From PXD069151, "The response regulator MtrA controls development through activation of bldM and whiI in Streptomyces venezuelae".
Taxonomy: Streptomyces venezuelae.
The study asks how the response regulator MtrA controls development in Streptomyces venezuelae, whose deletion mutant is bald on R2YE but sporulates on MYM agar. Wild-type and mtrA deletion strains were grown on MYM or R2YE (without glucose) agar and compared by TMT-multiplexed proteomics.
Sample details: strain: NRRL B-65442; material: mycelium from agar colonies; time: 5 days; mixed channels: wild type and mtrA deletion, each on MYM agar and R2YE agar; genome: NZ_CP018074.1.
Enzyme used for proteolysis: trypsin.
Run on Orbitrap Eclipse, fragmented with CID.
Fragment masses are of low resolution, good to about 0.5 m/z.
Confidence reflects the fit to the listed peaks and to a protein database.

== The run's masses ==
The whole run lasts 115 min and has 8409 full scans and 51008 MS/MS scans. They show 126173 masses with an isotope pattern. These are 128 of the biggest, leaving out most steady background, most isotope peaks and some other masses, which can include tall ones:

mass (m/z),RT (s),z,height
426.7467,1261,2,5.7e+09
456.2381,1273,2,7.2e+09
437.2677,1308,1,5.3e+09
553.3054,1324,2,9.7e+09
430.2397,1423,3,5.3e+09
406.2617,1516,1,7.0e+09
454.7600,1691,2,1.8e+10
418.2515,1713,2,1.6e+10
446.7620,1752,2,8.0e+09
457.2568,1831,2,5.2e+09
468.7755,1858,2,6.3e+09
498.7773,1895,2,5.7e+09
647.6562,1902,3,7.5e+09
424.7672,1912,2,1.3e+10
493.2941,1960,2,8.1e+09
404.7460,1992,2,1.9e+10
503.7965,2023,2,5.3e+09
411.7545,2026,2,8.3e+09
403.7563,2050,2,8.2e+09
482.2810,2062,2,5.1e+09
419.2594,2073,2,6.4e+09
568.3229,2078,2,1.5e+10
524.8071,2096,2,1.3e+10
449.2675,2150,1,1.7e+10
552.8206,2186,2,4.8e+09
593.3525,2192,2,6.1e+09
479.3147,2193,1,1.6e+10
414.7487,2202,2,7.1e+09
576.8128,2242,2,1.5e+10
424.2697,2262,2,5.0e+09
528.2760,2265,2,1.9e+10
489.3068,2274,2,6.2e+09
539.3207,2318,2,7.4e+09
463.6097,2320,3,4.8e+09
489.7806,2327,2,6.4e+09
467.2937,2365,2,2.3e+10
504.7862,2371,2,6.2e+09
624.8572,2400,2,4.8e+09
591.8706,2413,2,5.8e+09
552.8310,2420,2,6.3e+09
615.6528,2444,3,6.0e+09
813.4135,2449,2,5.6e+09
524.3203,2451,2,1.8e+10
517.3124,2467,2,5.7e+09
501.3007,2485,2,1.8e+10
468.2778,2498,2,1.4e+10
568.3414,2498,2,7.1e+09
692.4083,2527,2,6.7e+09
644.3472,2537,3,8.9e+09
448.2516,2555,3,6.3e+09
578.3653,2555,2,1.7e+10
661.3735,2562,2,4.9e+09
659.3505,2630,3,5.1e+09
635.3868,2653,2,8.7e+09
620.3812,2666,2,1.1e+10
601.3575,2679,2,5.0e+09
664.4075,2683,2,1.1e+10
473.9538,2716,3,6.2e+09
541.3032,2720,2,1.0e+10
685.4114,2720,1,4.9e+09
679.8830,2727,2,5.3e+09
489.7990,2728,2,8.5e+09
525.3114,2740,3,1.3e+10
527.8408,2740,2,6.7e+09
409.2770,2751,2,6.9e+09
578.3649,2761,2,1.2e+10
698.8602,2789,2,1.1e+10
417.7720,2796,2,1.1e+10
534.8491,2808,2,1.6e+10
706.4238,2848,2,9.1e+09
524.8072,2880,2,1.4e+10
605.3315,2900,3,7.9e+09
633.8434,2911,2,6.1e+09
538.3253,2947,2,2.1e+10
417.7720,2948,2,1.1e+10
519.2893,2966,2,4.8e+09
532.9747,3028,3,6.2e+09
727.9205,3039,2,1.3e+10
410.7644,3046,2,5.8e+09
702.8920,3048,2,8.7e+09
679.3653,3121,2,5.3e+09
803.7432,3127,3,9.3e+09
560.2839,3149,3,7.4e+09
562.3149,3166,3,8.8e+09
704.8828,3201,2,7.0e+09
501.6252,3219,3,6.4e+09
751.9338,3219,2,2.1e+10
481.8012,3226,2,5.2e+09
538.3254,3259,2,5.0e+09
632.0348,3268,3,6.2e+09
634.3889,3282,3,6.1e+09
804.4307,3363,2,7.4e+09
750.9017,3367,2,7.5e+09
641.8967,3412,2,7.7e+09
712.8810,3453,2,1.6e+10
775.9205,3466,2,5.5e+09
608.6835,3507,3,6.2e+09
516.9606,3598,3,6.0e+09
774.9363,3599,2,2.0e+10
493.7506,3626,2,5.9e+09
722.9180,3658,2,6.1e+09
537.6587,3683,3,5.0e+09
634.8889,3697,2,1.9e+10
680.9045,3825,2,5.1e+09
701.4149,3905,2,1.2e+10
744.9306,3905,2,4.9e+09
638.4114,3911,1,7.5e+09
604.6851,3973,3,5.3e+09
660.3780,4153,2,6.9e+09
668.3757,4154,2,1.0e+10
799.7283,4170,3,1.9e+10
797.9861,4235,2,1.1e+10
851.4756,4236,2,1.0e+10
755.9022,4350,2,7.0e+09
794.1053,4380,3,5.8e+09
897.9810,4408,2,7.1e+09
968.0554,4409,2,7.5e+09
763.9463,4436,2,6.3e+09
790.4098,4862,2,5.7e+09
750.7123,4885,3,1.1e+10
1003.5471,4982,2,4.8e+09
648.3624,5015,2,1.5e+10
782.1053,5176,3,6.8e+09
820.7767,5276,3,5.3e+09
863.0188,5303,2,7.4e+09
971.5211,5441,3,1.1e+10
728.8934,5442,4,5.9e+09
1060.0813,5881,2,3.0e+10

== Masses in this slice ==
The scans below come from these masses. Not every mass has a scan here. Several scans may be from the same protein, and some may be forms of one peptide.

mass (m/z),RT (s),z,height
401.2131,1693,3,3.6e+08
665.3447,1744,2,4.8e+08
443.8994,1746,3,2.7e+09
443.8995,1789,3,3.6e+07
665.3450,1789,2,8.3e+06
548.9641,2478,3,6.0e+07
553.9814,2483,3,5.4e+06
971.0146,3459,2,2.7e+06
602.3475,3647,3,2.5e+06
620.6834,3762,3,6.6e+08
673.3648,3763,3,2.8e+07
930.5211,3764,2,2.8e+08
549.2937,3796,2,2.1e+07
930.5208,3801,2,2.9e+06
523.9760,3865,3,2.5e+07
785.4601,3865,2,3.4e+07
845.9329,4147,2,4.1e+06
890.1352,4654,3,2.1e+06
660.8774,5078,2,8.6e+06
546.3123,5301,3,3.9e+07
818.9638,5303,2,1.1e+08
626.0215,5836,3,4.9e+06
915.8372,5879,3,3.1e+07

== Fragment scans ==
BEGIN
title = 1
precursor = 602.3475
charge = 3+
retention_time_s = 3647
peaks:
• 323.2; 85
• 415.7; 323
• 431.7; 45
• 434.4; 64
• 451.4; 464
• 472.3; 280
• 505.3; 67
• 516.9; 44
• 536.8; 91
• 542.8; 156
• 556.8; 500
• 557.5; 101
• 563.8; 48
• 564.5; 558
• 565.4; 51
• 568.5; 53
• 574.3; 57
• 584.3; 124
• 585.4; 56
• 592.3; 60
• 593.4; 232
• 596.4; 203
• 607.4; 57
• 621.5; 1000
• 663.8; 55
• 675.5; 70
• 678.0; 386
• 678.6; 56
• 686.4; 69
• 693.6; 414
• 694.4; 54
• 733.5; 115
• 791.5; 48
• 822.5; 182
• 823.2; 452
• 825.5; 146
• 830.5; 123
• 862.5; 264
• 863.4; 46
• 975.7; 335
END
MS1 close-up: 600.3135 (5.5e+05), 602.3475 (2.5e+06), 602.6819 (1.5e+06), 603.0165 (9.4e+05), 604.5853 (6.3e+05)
Possible peptides:
1. (+304.21)-EAVEELHEIK(+304.21) [high, 99%]
Protein: ATP-dependent zinc metalloprotease FtsH (ftsH, A0A5P2ATU7)
Fragment annotation: b8++ (621.5) | y2 (564.5) | b7++ (556.8) | y1 (451.4) | y3 (693.6) | b9++ (678.0) | b6 (975.7) | y4++ (415.7) | y5++ (472.3) | b5 (862.5) | p-H2O+++ (596.4) | y4 (830.5) | b4 (733.5) | y6++ (536.8) | y3-H2O (675.5) | y9++ (686.4) | b2 (505.3) | y3 13C (694.4) | y2 13C (565.4) | b5 13C (863.4)

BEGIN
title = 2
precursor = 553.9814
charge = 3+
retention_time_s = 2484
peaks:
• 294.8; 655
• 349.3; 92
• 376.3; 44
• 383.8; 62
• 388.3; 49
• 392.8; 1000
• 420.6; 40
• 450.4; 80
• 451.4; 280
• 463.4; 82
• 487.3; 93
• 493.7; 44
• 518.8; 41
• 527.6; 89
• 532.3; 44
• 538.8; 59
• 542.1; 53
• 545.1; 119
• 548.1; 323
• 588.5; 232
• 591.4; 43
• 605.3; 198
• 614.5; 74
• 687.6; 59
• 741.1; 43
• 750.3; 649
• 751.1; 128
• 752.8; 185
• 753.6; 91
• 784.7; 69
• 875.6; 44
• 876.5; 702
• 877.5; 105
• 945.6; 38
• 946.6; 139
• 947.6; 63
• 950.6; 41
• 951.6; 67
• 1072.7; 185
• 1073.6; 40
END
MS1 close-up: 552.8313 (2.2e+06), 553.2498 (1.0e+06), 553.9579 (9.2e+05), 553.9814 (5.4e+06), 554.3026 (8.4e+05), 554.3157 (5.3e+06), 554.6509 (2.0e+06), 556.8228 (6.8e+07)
Possible peptides:
1. (+304.21)-ASPNSDPVHK(+304.21) [high, 99%]
Protein: ATP-dependent zinc metalloprotease FtsH (ftsH, A0A5P2ATU7)
Fragment annotation: y4++ (392.8) | b6 (876.5) | y2++ (294.8) | p-H2O+++ (548.1) | y1 (451.4) | y2 (588.5) | b9++ (605.3) | b8 (1072.7) | b6 13C (877.5) | b7++ (487.3) | b2 (463.4) | y5++ (450.4) | y4 (784.7) | y3 (687.6) | b1 (376.3) | b8 13C (1073.6)

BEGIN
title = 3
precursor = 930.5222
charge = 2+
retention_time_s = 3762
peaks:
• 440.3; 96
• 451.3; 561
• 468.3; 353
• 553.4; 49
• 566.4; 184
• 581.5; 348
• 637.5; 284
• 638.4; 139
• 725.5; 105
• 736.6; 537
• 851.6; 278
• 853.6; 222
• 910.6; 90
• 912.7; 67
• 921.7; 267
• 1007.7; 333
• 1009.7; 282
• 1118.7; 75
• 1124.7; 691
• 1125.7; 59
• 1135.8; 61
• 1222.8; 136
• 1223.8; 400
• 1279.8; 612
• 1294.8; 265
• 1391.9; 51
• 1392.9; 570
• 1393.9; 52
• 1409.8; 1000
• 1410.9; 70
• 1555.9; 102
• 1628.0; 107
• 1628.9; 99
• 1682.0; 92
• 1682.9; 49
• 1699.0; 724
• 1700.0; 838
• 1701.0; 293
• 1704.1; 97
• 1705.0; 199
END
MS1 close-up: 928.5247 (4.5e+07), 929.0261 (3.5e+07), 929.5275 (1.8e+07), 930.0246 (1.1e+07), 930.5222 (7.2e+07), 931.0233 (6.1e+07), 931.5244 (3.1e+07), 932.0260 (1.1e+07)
Possible peptides:
1. (+304.21)-YIGSQGVDVADK(+304.21) [high, 99%]
Protein: ATP-dependent zinc metalloprotease FtsH (ftsH, A0A5P2ATU7)
Fragment annotation: b11 (1409.8) | b8 (1124.7) | y10 (1279.8) | y11 (1392.9) | y1 (451.3) | y4 (736.6) | b9 (1223.8) | b1 (468.3) | b2 (581.5) | y7 (1007.7) | y3 (637.5) | b7 (1009.7) | y5 (851.6) | p-H2O++ (921.7) | b10 (1294.8) | b5 (853.6) | y2 (566.4) | b3 (638.4) | y9 (1222.8) | b4 (725.5) | a1 (440.3) | b6 (910.6) | y8-NH3 (1118.7) | b11 13C (1410.9) | y8 (1135.8) | b8 13C (1125.7) | y11 13C (1393.9) | b11-H2O (1391.9) | a2 (553.4)

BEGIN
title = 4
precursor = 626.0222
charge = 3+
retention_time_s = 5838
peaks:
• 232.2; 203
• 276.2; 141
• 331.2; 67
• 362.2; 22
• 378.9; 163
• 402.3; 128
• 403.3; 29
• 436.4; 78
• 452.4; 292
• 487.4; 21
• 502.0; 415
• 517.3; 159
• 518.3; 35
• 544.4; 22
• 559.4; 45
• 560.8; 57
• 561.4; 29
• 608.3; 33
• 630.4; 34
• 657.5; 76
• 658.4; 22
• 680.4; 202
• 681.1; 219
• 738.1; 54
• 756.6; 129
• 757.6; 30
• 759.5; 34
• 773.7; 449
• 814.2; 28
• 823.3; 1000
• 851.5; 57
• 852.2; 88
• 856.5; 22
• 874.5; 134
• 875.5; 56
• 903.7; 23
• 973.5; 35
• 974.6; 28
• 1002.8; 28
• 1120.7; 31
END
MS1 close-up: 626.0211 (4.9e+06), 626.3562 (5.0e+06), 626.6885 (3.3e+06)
Possible peptides:
1. (+304.21)-APAIVFVDEIDAVGR [high, 99%]
Protein: ATP-dependent zinc metalloprotease FtsH (ftsH, A0A5P2ATU7)
Fragment annotation: b13++ (823.3) | b12++ (773.7) | b7++ (502.0) | b6++ (452.4) | y2 (232.2) | b10++ (680.4) | b5++ (378.9) | y5 (517.3) | y8 (874.5) | b5 (756.6) | y4 (402.3) | b4 (657.5) | y3 (331.2) | b14++ (851.5) | y10++ (560.8) | y8 13C (875.5) | b11++ (738.1) | b8++ (559.4) | y5 13C (518.3) | y9 (973.5) | y6 (630.4) | y7 (759.5) | y10 (1120.7) | b5 13C (757.6) | y4 13C (403.3) | b7 (1002.8) | b13-H2O++ (814.2) | b6 (903.7) | b3 (544.4) | y8-H2O (856.5) | b4 13C (658.4) | y9++ (487.4)

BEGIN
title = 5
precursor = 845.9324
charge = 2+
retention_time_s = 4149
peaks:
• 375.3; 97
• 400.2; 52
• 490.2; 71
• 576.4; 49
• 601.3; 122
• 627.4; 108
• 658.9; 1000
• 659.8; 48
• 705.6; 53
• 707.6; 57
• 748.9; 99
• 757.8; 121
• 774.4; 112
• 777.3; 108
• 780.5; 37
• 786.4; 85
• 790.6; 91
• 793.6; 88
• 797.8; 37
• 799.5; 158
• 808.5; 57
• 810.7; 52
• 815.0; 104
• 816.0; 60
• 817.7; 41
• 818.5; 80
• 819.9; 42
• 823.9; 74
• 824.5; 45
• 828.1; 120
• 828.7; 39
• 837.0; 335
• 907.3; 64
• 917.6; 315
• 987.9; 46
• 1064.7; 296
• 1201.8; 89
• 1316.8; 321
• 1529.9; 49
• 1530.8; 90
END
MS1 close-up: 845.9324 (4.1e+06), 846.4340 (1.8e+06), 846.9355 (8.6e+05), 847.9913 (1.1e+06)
Possible peptides:
1. (+304.21)-AAEELVFHDPTTG [high, 99%]
Protein: ATP-dependent zinc metalloprotease FtsH (ftsH, A0A5P2ATU7)
Fragment annotation: p-H2O++ (837.0) | b9 (1316.8) | b6 (917.6) | b7 (1064.7) | b12-H2O++ (799.5) | y7 (774.4) | y6 (627.4) | y4 (375.3) | a5 (790.6) | b8 (1201.8) | b5 (818.5) | y5 (490.2) | b10++ (707.6) | b12++ (808.5) | b4 (705.6) | b3 (576.4)

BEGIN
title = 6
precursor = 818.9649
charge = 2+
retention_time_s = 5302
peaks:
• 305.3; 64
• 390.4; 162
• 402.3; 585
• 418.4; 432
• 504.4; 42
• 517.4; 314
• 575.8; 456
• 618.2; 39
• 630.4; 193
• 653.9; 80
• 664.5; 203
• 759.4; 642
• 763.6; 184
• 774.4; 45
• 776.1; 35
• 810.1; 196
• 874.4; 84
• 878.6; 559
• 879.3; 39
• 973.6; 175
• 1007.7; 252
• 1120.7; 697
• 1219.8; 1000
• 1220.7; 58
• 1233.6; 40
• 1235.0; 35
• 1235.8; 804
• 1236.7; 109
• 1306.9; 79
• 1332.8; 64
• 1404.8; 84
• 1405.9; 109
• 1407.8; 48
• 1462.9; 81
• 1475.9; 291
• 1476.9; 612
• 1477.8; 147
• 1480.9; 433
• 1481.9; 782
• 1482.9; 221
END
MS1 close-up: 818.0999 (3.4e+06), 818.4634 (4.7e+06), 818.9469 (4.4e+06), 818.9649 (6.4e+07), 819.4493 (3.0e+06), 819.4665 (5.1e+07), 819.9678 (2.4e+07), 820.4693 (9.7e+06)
Relative to scan 4, the neutral mass is about 239.13 Da lighter. Recurring here: scan 4's y4, y5, y6, y7, y8, y9 and y10. Shifted by that mass: that scan's b4 to 418.4 (b1 here), b6 to 664.5 (b3 here), b7 to 763.6 (b4 here).
Possible peptides:
1. (+304.21)-IVFVDEIDAVGR [high, 99%]
Protein: ATP-dependent zinc metalloprotease FtsH (ftsH, A0A5P2ATU7)
Fragment annotation: y11 (1219.8) | b8 (1235.8) | y10 (1120.7) | y7 (759.4) | y4 (402.3) | b5 (878.6) | b1 (418.4) | y5 (517.4) | b6 (1007.7) | b3 (664.5) | p-H2O++ (810.1) | y6 (630.4) | b4 (763.6) | y9 (973.6) | a1 (390.4) | b10 (1405.9) | b8 13C (1236.7) | y8 (874.4) | b11 (1462.9) | b9 (1306.9) | y11 13C (1220.7)

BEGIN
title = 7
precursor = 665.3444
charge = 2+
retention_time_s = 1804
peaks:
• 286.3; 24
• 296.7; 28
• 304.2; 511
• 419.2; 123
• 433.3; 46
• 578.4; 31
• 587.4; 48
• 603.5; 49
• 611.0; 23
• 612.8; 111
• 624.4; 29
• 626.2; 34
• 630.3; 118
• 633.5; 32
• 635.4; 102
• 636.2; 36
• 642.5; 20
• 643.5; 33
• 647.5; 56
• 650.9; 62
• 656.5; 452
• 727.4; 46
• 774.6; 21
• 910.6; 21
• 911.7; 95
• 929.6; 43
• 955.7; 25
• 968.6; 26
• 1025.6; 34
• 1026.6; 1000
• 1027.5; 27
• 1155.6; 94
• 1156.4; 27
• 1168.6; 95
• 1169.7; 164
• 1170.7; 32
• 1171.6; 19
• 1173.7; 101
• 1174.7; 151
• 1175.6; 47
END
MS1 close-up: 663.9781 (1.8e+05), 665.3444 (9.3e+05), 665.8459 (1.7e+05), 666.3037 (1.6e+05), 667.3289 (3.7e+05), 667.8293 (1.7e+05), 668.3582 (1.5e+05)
Possible peptides:
1. (+304.21)-GAGLGGGHDER [high, 99%]
Protein: ATP-dependent zinc metalloprotease FtsH (ftsH, A0A5P2ATU7)
Fragment annotation: b9 (1026.6) | y2 (304.2) | p-H2O++ (656.5) | y3 (419.2) | b8 (911.7) | b10 (1155.6) | b4 (603.5) | y7 (727.4) | b2 (433.3) | b5-NH3 (643.5) | b10++ (578.4) | b9 13C (1027.5) | b10 13C (1156.4) | y10 (968.6) | y2-H2O (286.3) | b7 (774.6) | b5-H2O (642.5)

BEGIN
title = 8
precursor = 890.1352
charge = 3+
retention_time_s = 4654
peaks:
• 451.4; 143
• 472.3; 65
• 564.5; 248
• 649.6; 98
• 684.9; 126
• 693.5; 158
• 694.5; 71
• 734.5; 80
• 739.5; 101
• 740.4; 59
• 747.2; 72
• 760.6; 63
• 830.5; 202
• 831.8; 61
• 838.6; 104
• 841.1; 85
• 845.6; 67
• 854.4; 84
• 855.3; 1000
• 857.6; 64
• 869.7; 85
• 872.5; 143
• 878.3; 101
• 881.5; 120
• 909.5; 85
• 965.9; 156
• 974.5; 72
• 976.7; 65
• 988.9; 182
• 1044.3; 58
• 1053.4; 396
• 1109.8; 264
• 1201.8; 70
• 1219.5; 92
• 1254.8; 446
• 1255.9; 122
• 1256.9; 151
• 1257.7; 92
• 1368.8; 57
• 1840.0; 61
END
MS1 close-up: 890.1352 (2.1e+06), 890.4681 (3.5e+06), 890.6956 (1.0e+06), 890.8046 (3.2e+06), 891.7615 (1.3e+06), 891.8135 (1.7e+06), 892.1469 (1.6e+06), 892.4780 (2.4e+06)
Relative to scan 1, this peptide measures about 863.36 Da heavier. Recurring here: that scan's y1, y2, y3, y4 and y5++. Shifted by that mass, divided by the ion's charge: scan 1's b2 to 1368.8 (b11 here), b7++ to 988.9 (b16++ here), b9++ to 1109.8 (b18++ here).
Possible peptides:
1. (+304.21)-TFADVAGSDEAVEELHEIK(+304.21) [high, 99%]
Protein: ATP-dependent zinc metalloprotease FtsH (ftsH, A0A5P2ATU7)
Fragment annotation: b17++ or b8 (1053.4) | b18++ (1109.8) | y2 (564.5) | y4 (830.5) | b16++ (988.9) | y3 (693.5) | y15++ (965.9) | y1 (451.4) | b11++ (684.9) | a6 (881.5) | b5 (838.6) | b4 (739.5) | b10++ (649.6) | b6 (909.5) | b14-H2O++ (854.4) | b12++ (734.5) | y3 13C (694.5) | y7 (1201.8) | y5++ (472.3) | b4 13C (740.4) | b17-H2O++ (1044.3) | b11 (1368.8)

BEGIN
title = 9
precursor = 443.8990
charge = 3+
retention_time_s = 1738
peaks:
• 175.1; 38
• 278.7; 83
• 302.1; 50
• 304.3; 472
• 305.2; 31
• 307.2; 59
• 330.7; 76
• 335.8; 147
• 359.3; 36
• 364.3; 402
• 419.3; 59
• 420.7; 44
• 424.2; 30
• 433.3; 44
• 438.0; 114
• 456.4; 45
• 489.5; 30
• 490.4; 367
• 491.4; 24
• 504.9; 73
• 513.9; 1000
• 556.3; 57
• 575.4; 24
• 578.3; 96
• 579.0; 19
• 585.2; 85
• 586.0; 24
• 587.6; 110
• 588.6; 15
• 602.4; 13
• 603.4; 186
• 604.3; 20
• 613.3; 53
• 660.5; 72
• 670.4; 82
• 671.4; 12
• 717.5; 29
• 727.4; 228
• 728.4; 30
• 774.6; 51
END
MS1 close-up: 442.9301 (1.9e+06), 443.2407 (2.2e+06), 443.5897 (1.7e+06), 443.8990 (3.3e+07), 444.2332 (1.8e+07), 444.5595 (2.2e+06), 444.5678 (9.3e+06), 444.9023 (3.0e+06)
The same neutral mass as scan 7, in a different charge state. Shared peaks include that scan's b2, b4, b7, b10++, y2, y3 and y7.
Possible peptides:
1. (+304.21)-GAGLGGGHDER [high, 99%]
Protein: ATP-dependent zinc metalloprotease FtsH (ftsH, A0A5P2ATU7)
Fragment annotation: b9++ (513.9) | y2 (304.3) | y7++ (364.3) | b3 (490.4) | y7 (727.4) | b4 (603.4) | y6++ (335.8) | p-H2O+++ (438.0) | b10++ (578.3) | y4++ (278.7) | y6 (670.4) | b5++ (330.7) | b9-H2O++ (504.9) | b5 (660.5) | y3 (419.3) | y5++ (307.2) | y4 (556.3) | y5 (613.3) | b7 (774.6) | b8++ (456.4) | b2 (433.3) | y1 (175.1) | b6++ (359.3) | y7 13C (728.4) | b6 (717.5) | a4 (575.4) | b3 13C (491.4) | b4 13C (604.3) | y6 13C (671.4)

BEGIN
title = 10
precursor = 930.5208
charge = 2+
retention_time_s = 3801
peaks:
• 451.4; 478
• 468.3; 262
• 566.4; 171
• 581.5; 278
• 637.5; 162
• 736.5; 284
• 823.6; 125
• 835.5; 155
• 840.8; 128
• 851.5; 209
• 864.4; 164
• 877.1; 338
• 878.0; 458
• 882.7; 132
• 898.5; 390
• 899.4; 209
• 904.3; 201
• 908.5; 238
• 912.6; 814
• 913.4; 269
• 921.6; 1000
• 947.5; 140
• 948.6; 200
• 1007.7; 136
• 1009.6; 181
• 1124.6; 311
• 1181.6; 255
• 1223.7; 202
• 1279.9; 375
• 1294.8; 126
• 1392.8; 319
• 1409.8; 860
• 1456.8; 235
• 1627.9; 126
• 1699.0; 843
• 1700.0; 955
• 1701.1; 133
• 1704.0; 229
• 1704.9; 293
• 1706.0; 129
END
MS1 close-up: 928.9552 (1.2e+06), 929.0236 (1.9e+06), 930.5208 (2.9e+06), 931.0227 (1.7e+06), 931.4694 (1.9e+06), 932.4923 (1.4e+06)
The same precursor as scan 3. The peaks in common include that scan's y1, y2, y3, y4, y5, y7, y10 and y11.
Possible peptides:
1. (+304.21)-YIGSQGVDVADK(+304.21) [high, 99%]
Protein: ATP-dependent zinc metalloprotease FtsH (ftsH, A0A5P2ATU7)
Fragment annotation: p-H2O++ (921.6) | b11 (1409.8) | y1 (451.4) | y10 (1279.9) | y11 (1392.8) | b8 (1124.6) | y4 (736.5) | b2 (581.5) | b1 (468.3) | y5 (851.5) | b9 (1223.7) | b7 (1009.6) | y2 (566.4) | y3 (637.5) | b5-H2O (835.5) | y7 (1007.7) | b10 (1294.8)

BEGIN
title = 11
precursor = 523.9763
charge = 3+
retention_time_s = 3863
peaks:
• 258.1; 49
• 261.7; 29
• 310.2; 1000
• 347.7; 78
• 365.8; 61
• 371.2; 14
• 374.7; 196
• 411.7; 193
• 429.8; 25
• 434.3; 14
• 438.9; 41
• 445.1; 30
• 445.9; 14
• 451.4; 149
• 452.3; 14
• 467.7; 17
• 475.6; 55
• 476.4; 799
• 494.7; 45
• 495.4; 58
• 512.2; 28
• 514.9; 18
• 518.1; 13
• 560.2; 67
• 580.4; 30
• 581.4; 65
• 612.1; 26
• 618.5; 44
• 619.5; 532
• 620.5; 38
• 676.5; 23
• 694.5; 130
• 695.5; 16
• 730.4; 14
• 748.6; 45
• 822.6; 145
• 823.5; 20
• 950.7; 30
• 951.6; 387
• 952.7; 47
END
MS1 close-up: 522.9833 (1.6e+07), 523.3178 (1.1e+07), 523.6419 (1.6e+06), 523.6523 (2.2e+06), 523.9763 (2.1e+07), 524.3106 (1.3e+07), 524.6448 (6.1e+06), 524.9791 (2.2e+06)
Possible peptides:
1. (+304.21)-EFLQEPAK(+304.21) [high, 99%]
Protein: ATP-dependent zinc metalloprotease FtsH (ftsH, A0A5P2ATU7)
Fragment annotation: y3++ (310.2) | b5++ (476.4) | y3 (619.5) | b5 (951.6) | y4++ (374.7) | b4++ (411.7) | y1 (451.4) | b4 (822.6) | b3 (694.5) | b2 (581.4) | y4-H2O++ (365.8) | y6++ (495.4) | b5 13C (952.7) | y4 (748.6) | y5++ (438.9) | y3 13C (620.5) | y2++ (261.7) | b3-H2O (676.5) | b4 13C (823.5) | b3 13C (695.5) | b1 (434.3) | y1 13C (452.3)

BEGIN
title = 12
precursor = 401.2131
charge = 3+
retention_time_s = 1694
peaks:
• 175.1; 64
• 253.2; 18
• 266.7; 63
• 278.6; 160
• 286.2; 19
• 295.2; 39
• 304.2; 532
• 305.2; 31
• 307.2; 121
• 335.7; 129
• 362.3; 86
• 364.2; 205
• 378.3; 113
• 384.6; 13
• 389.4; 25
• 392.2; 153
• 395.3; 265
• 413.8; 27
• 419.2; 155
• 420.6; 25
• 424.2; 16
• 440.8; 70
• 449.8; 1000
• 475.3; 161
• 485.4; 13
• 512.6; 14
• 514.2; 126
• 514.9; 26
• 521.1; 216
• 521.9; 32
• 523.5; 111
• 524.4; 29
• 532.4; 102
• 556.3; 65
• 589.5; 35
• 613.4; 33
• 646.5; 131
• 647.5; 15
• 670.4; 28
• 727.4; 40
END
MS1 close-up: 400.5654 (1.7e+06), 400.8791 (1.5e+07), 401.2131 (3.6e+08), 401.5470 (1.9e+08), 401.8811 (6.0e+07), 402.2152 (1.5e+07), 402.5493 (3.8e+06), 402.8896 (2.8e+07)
Compared with scan 7, the neutral mass is about 128.06 Da lighter. The peaks in common include that scan's y2, y3 and y7. Moved by the same mass, divided by the ion's charge: scan 7's b4 to 475.3 (b2 here), b7 to 646.5 (b5 here), b10++ to 514.2 (b8++ here).
Possible peptides:
1. (+304.21)-GLGGGHDER [high, 99%]
Protein: ATP-dependent zinc metalloprotease FtsH (ftsH, A0A5P2ATU7)
Fragment annotation: b7++ (449.8) | y2 (304.2) | p-H2O+++ (395.3) | y7++ (364.2) | b2 (475.3) | y4++ (278.6) | y3 (419.2) | b6++ (392.2) | b5 (646.5) | y6++ (335.7) | b8++ (514.2) | y5++ (307.2) | b3 (532.4) | b1 (362.3) | b7-H2O++ (440.8) | y4 (556.3) | y1 (175.1) | y7 (727.4) | b4++ (295.2) | b4 (589.5) | y5 (613.4) | y6 (670.4) | b5 13C (647.5)

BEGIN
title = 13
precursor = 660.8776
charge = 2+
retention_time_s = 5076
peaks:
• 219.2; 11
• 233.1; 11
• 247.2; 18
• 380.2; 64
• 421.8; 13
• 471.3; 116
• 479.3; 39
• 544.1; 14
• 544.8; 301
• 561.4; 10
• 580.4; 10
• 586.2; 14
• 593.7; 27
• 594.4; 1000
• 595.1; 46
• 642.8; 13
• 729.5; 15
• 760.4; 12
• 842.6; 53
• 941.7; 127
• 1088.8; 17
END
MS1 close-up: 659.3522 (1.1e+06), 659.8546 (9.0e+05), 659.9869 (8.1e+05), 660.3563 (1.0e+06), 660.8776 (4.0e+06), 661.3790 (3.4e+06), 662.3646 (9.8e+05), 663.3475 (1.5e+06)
Possible peptides:
1. (+304.21)-ANAPAIVFVD [fairly high, 90%]
Protein: ATP-dependent zinc metalloprotease FtsH (ftsH, A0A5P2ATU7)
Fragment annotation: b7 (941.7) | b7++ (471.3) | y3 (380.2) | b6 (842.6) | y4 (479.3) | b8 (1088.8) | b5 (729.5) | y2 (233.1) | b3 (561.4)

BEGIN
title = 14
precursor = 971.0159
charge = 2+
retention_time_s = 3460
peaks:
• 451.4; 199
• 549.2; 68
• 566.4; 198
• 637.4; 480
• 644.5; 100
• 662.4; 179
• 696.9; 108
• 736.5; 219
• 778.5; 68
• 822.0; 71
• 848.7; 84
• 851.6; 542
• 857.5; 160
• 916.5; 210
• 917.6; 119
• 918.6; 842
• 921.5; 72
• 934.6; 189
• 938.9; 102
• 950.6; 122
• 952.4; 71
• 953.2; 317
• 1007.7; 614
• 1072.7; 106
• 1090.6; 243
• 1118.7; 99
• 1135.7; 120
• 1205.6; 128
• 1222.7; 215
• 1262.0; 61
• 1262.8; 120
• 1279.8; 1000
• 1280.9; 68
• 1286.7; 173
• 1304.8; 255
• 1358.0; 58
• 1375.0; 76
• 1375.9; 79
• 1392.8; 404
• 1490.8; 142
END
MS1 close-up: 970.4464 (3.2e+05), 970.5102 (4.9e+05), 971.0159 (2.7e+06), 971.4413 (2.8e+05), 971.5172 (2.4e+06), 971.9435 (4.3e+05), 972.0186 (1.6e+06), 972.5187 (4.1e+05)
Against scan 3, this peptide measures about 80.99 Da heavier. The peaks in common include scan 3's y3, y4, y5, y7, y8, y9, y10 and y11. Moved by the same mass: scan 3's b1 to 549.2 (b5 here), b2 to 662.4 (b6 here), b5 to 934.6 (b9 here), b7 to 1090.6 (b11 here), b8 to 1205.6 (b12 here).
Possible peptides:
1. VQASYIGSQGVDVADK(+304.21) [high, 99%]
Protein: ATP-dependent zinc metalloprotease FtsH (ftsH, A0A5P2ATU7)
Fragment annotation: y10 (1279.8) | y7 (1007.7) | y5 (851.6) | y3 (637.4) | y11 (1392.8) | b13 (1304.8) | b11 (1090.6) | y4 (736.5) | y9 (1222.7) | b9-H2O (916.5) | y1 (451.4) | y2 (566.4) | b9 (934.6) | b6 (662.4) | b13-H2O (1286.7) | y14++ (857.5) | b15 (1490.8) | b12 (1205.6) | y6 (950.6) | y10-NH3 (1262.8) | y8 (1135.7) | b9-H2O 13C (917.6) | y11++ (696.9) | b11-H2O (1072.7) | b6-H2O (644.5) | y8-NH3 (1118.7) | y14-H2O++ (848.7) | y11-H2O (1375.0) | y15++ (921.5) | y13++ (822.0) | b5 (549.2) | y10 13C (1280.9)

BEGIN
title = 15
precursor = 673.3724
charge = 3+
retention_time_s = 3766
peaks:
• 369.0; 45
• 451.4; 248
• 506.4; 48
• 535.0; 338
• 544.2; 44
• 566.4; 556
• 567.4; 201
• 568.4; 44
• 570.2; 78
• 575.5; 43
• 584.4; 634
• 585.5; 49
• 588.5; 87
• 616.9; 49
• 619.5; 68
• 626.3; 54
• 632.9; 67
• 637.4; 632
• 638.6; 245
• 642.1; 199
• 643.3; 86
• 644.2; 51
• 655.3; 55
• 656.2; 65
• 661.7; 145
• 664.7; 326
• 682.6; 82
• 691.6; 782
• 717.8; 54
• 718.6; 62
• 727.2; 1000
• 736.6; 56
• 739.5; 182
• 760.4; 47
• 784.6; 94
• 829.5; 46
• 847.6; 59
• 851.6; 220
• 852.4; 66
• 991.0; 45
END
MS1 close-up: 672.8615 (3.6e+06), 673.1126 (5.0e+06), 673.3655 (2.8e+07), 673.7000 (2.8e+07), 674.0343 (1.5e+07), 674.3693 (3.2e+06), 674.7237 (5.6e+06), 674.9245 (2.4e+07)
Compared with scan 14, this peptide measures about 77.08 Da heavier. Shared peaks include that scan's y1, y2, y3, y4 and y5. Shifted by that mass: scan 14's b5 to 626.3 (b3 here), b6 to 739.5 (b4 here).
Possible peptides:
1. (+304.21)-ASYIGSQGVDVADK(+304.21) [high, 99%]
Protein: ATP-dependent zinc metalloprotease FtsH (ftsH, A0A5P2ATU7)
Fragment annotation: b12++ (727.2) | b11++ (691.6) | b9++ (584.4) | y3 (637.4) | y2 (566.4) | b8++ (535.0) | y1 (451.4) | y3 13C (638.6) | y5 (851.6) | y2 13C (567.4) | b10++ (642.1) | b4 (739.5) | b13++ (784.6) | b11-H2O++ (682.6) | y3-H2O (619.5) | b10-H2O++ (632.9) | y4 (736.6) | b3 (626.3) | b7++ (506.4) | b9-H2O++ (575.5)

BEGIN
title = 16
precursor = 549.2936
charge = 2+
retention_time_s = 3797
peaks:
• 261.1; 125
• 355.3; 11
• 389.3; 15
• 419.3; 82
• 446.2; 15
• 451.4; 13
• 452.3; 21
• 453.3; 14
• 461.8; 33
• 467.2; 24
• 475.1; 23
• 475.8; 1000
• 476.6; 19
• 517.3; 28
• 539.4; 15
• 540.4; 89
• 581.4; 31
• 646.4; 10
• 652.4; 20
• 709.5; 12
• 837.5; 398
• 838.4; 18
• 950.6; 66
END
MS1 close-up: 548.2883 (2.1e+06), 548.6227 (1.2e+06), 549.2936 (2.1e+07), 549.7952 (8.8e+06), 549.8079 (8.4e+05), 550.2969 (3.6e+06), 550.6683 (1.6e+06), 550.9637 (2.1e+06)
Possible peptides:
1. (+304.21)-FEAGQIE [high, 99%]
Protein: ATP-dependent zinc metalloprotease FtsH (ftsH, A0A5P2ATU7)
Fragment annotation: b5 (837.5) | y2 (261.1) | p-H2O++ (540.4) | b6 (950.6) | b2 (581.4) | y5 (517.3) | b1 (452.3) | b3 (652.4) | b5 13C (838.4) | y3 (389.3) | b4 (709.5)

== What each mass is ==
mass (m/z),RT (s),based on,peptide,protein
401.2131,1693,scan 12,(+304.21)-GLGGGHDER,ftsH
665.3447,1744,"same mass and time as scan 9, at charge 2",(+304.21)-GAGLGGGHDER,ftsH
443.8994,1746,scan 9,(+304.21)-GAGLGGGHDER,ftsH
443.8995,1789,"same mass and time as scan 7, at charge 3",(+304.21)-GAGLGGGHDER,ftsH
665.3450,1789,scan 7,(+304.21)-GAGLGGGHDER,ftsH
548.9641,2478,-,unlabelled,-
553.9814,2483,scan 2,(+304.21)-ASPNSDPVHK(+304.21),ftsH
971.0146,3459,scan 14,VQASYIGSQGVDVADK(+304.21),ftsH
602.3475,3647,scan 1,(+304.21)-EAVEELHEIK(+304.21),ftsH
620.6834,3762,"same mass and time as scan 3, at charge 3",(+304.21)-YIGSQGVDVADK(+304.21),ftsH
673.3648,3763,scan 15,(+304.21)-ASYIGSQGVDVADK(+304.21),ftsH
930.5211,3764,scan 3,(+304.21)-YIGSQGVDVADK(+304.21),ftsH
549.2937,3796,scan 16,(+304.21)-FEAGQIE,ftsH
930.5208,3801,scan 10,(+304.21)-YIGSQGVDVADK(+304.21),ftsH
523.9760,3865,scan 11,(+304.21)-EFLQEPAK(+304.21),ftsH
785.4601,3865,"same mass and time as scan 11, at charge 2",(+304.21)-EFLQEPAK(+304.21),ftsH
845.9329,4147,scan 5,(+304.21)-AAEELVFHDPTTG,ftsH
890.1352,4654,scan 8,(+304.21)-TFADVAGSDEAVEELHEIK(+304.21),ftsH
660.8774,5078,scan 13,(+304.21)-ANAPAIVFVD,ftsH
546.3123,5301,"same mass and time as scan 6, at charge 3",(+304.21)-IVFVDEIDAVGR,ftsH
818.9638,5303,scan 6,(+304.21)-IVFVDEIDAVGR,ftsH
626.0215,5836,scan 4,(+304.21)-APAIVFVDEIDAVGR,ftsH
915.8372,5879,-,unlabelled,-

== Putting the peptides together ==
- Scans 1, 2, 3, 4, 5, 6, 7, 8, 9, 10, 11, 12, 13, 14, 15 and 16: 14 peptides of ATP-dependent zinc metalloprotease FtsH (ftsH, A0A5P2ATU7). These scans cover residues 80-95, 100-106, 169-195, 261-277, 280-290, 443-452 and 493-505 of its 672 residues.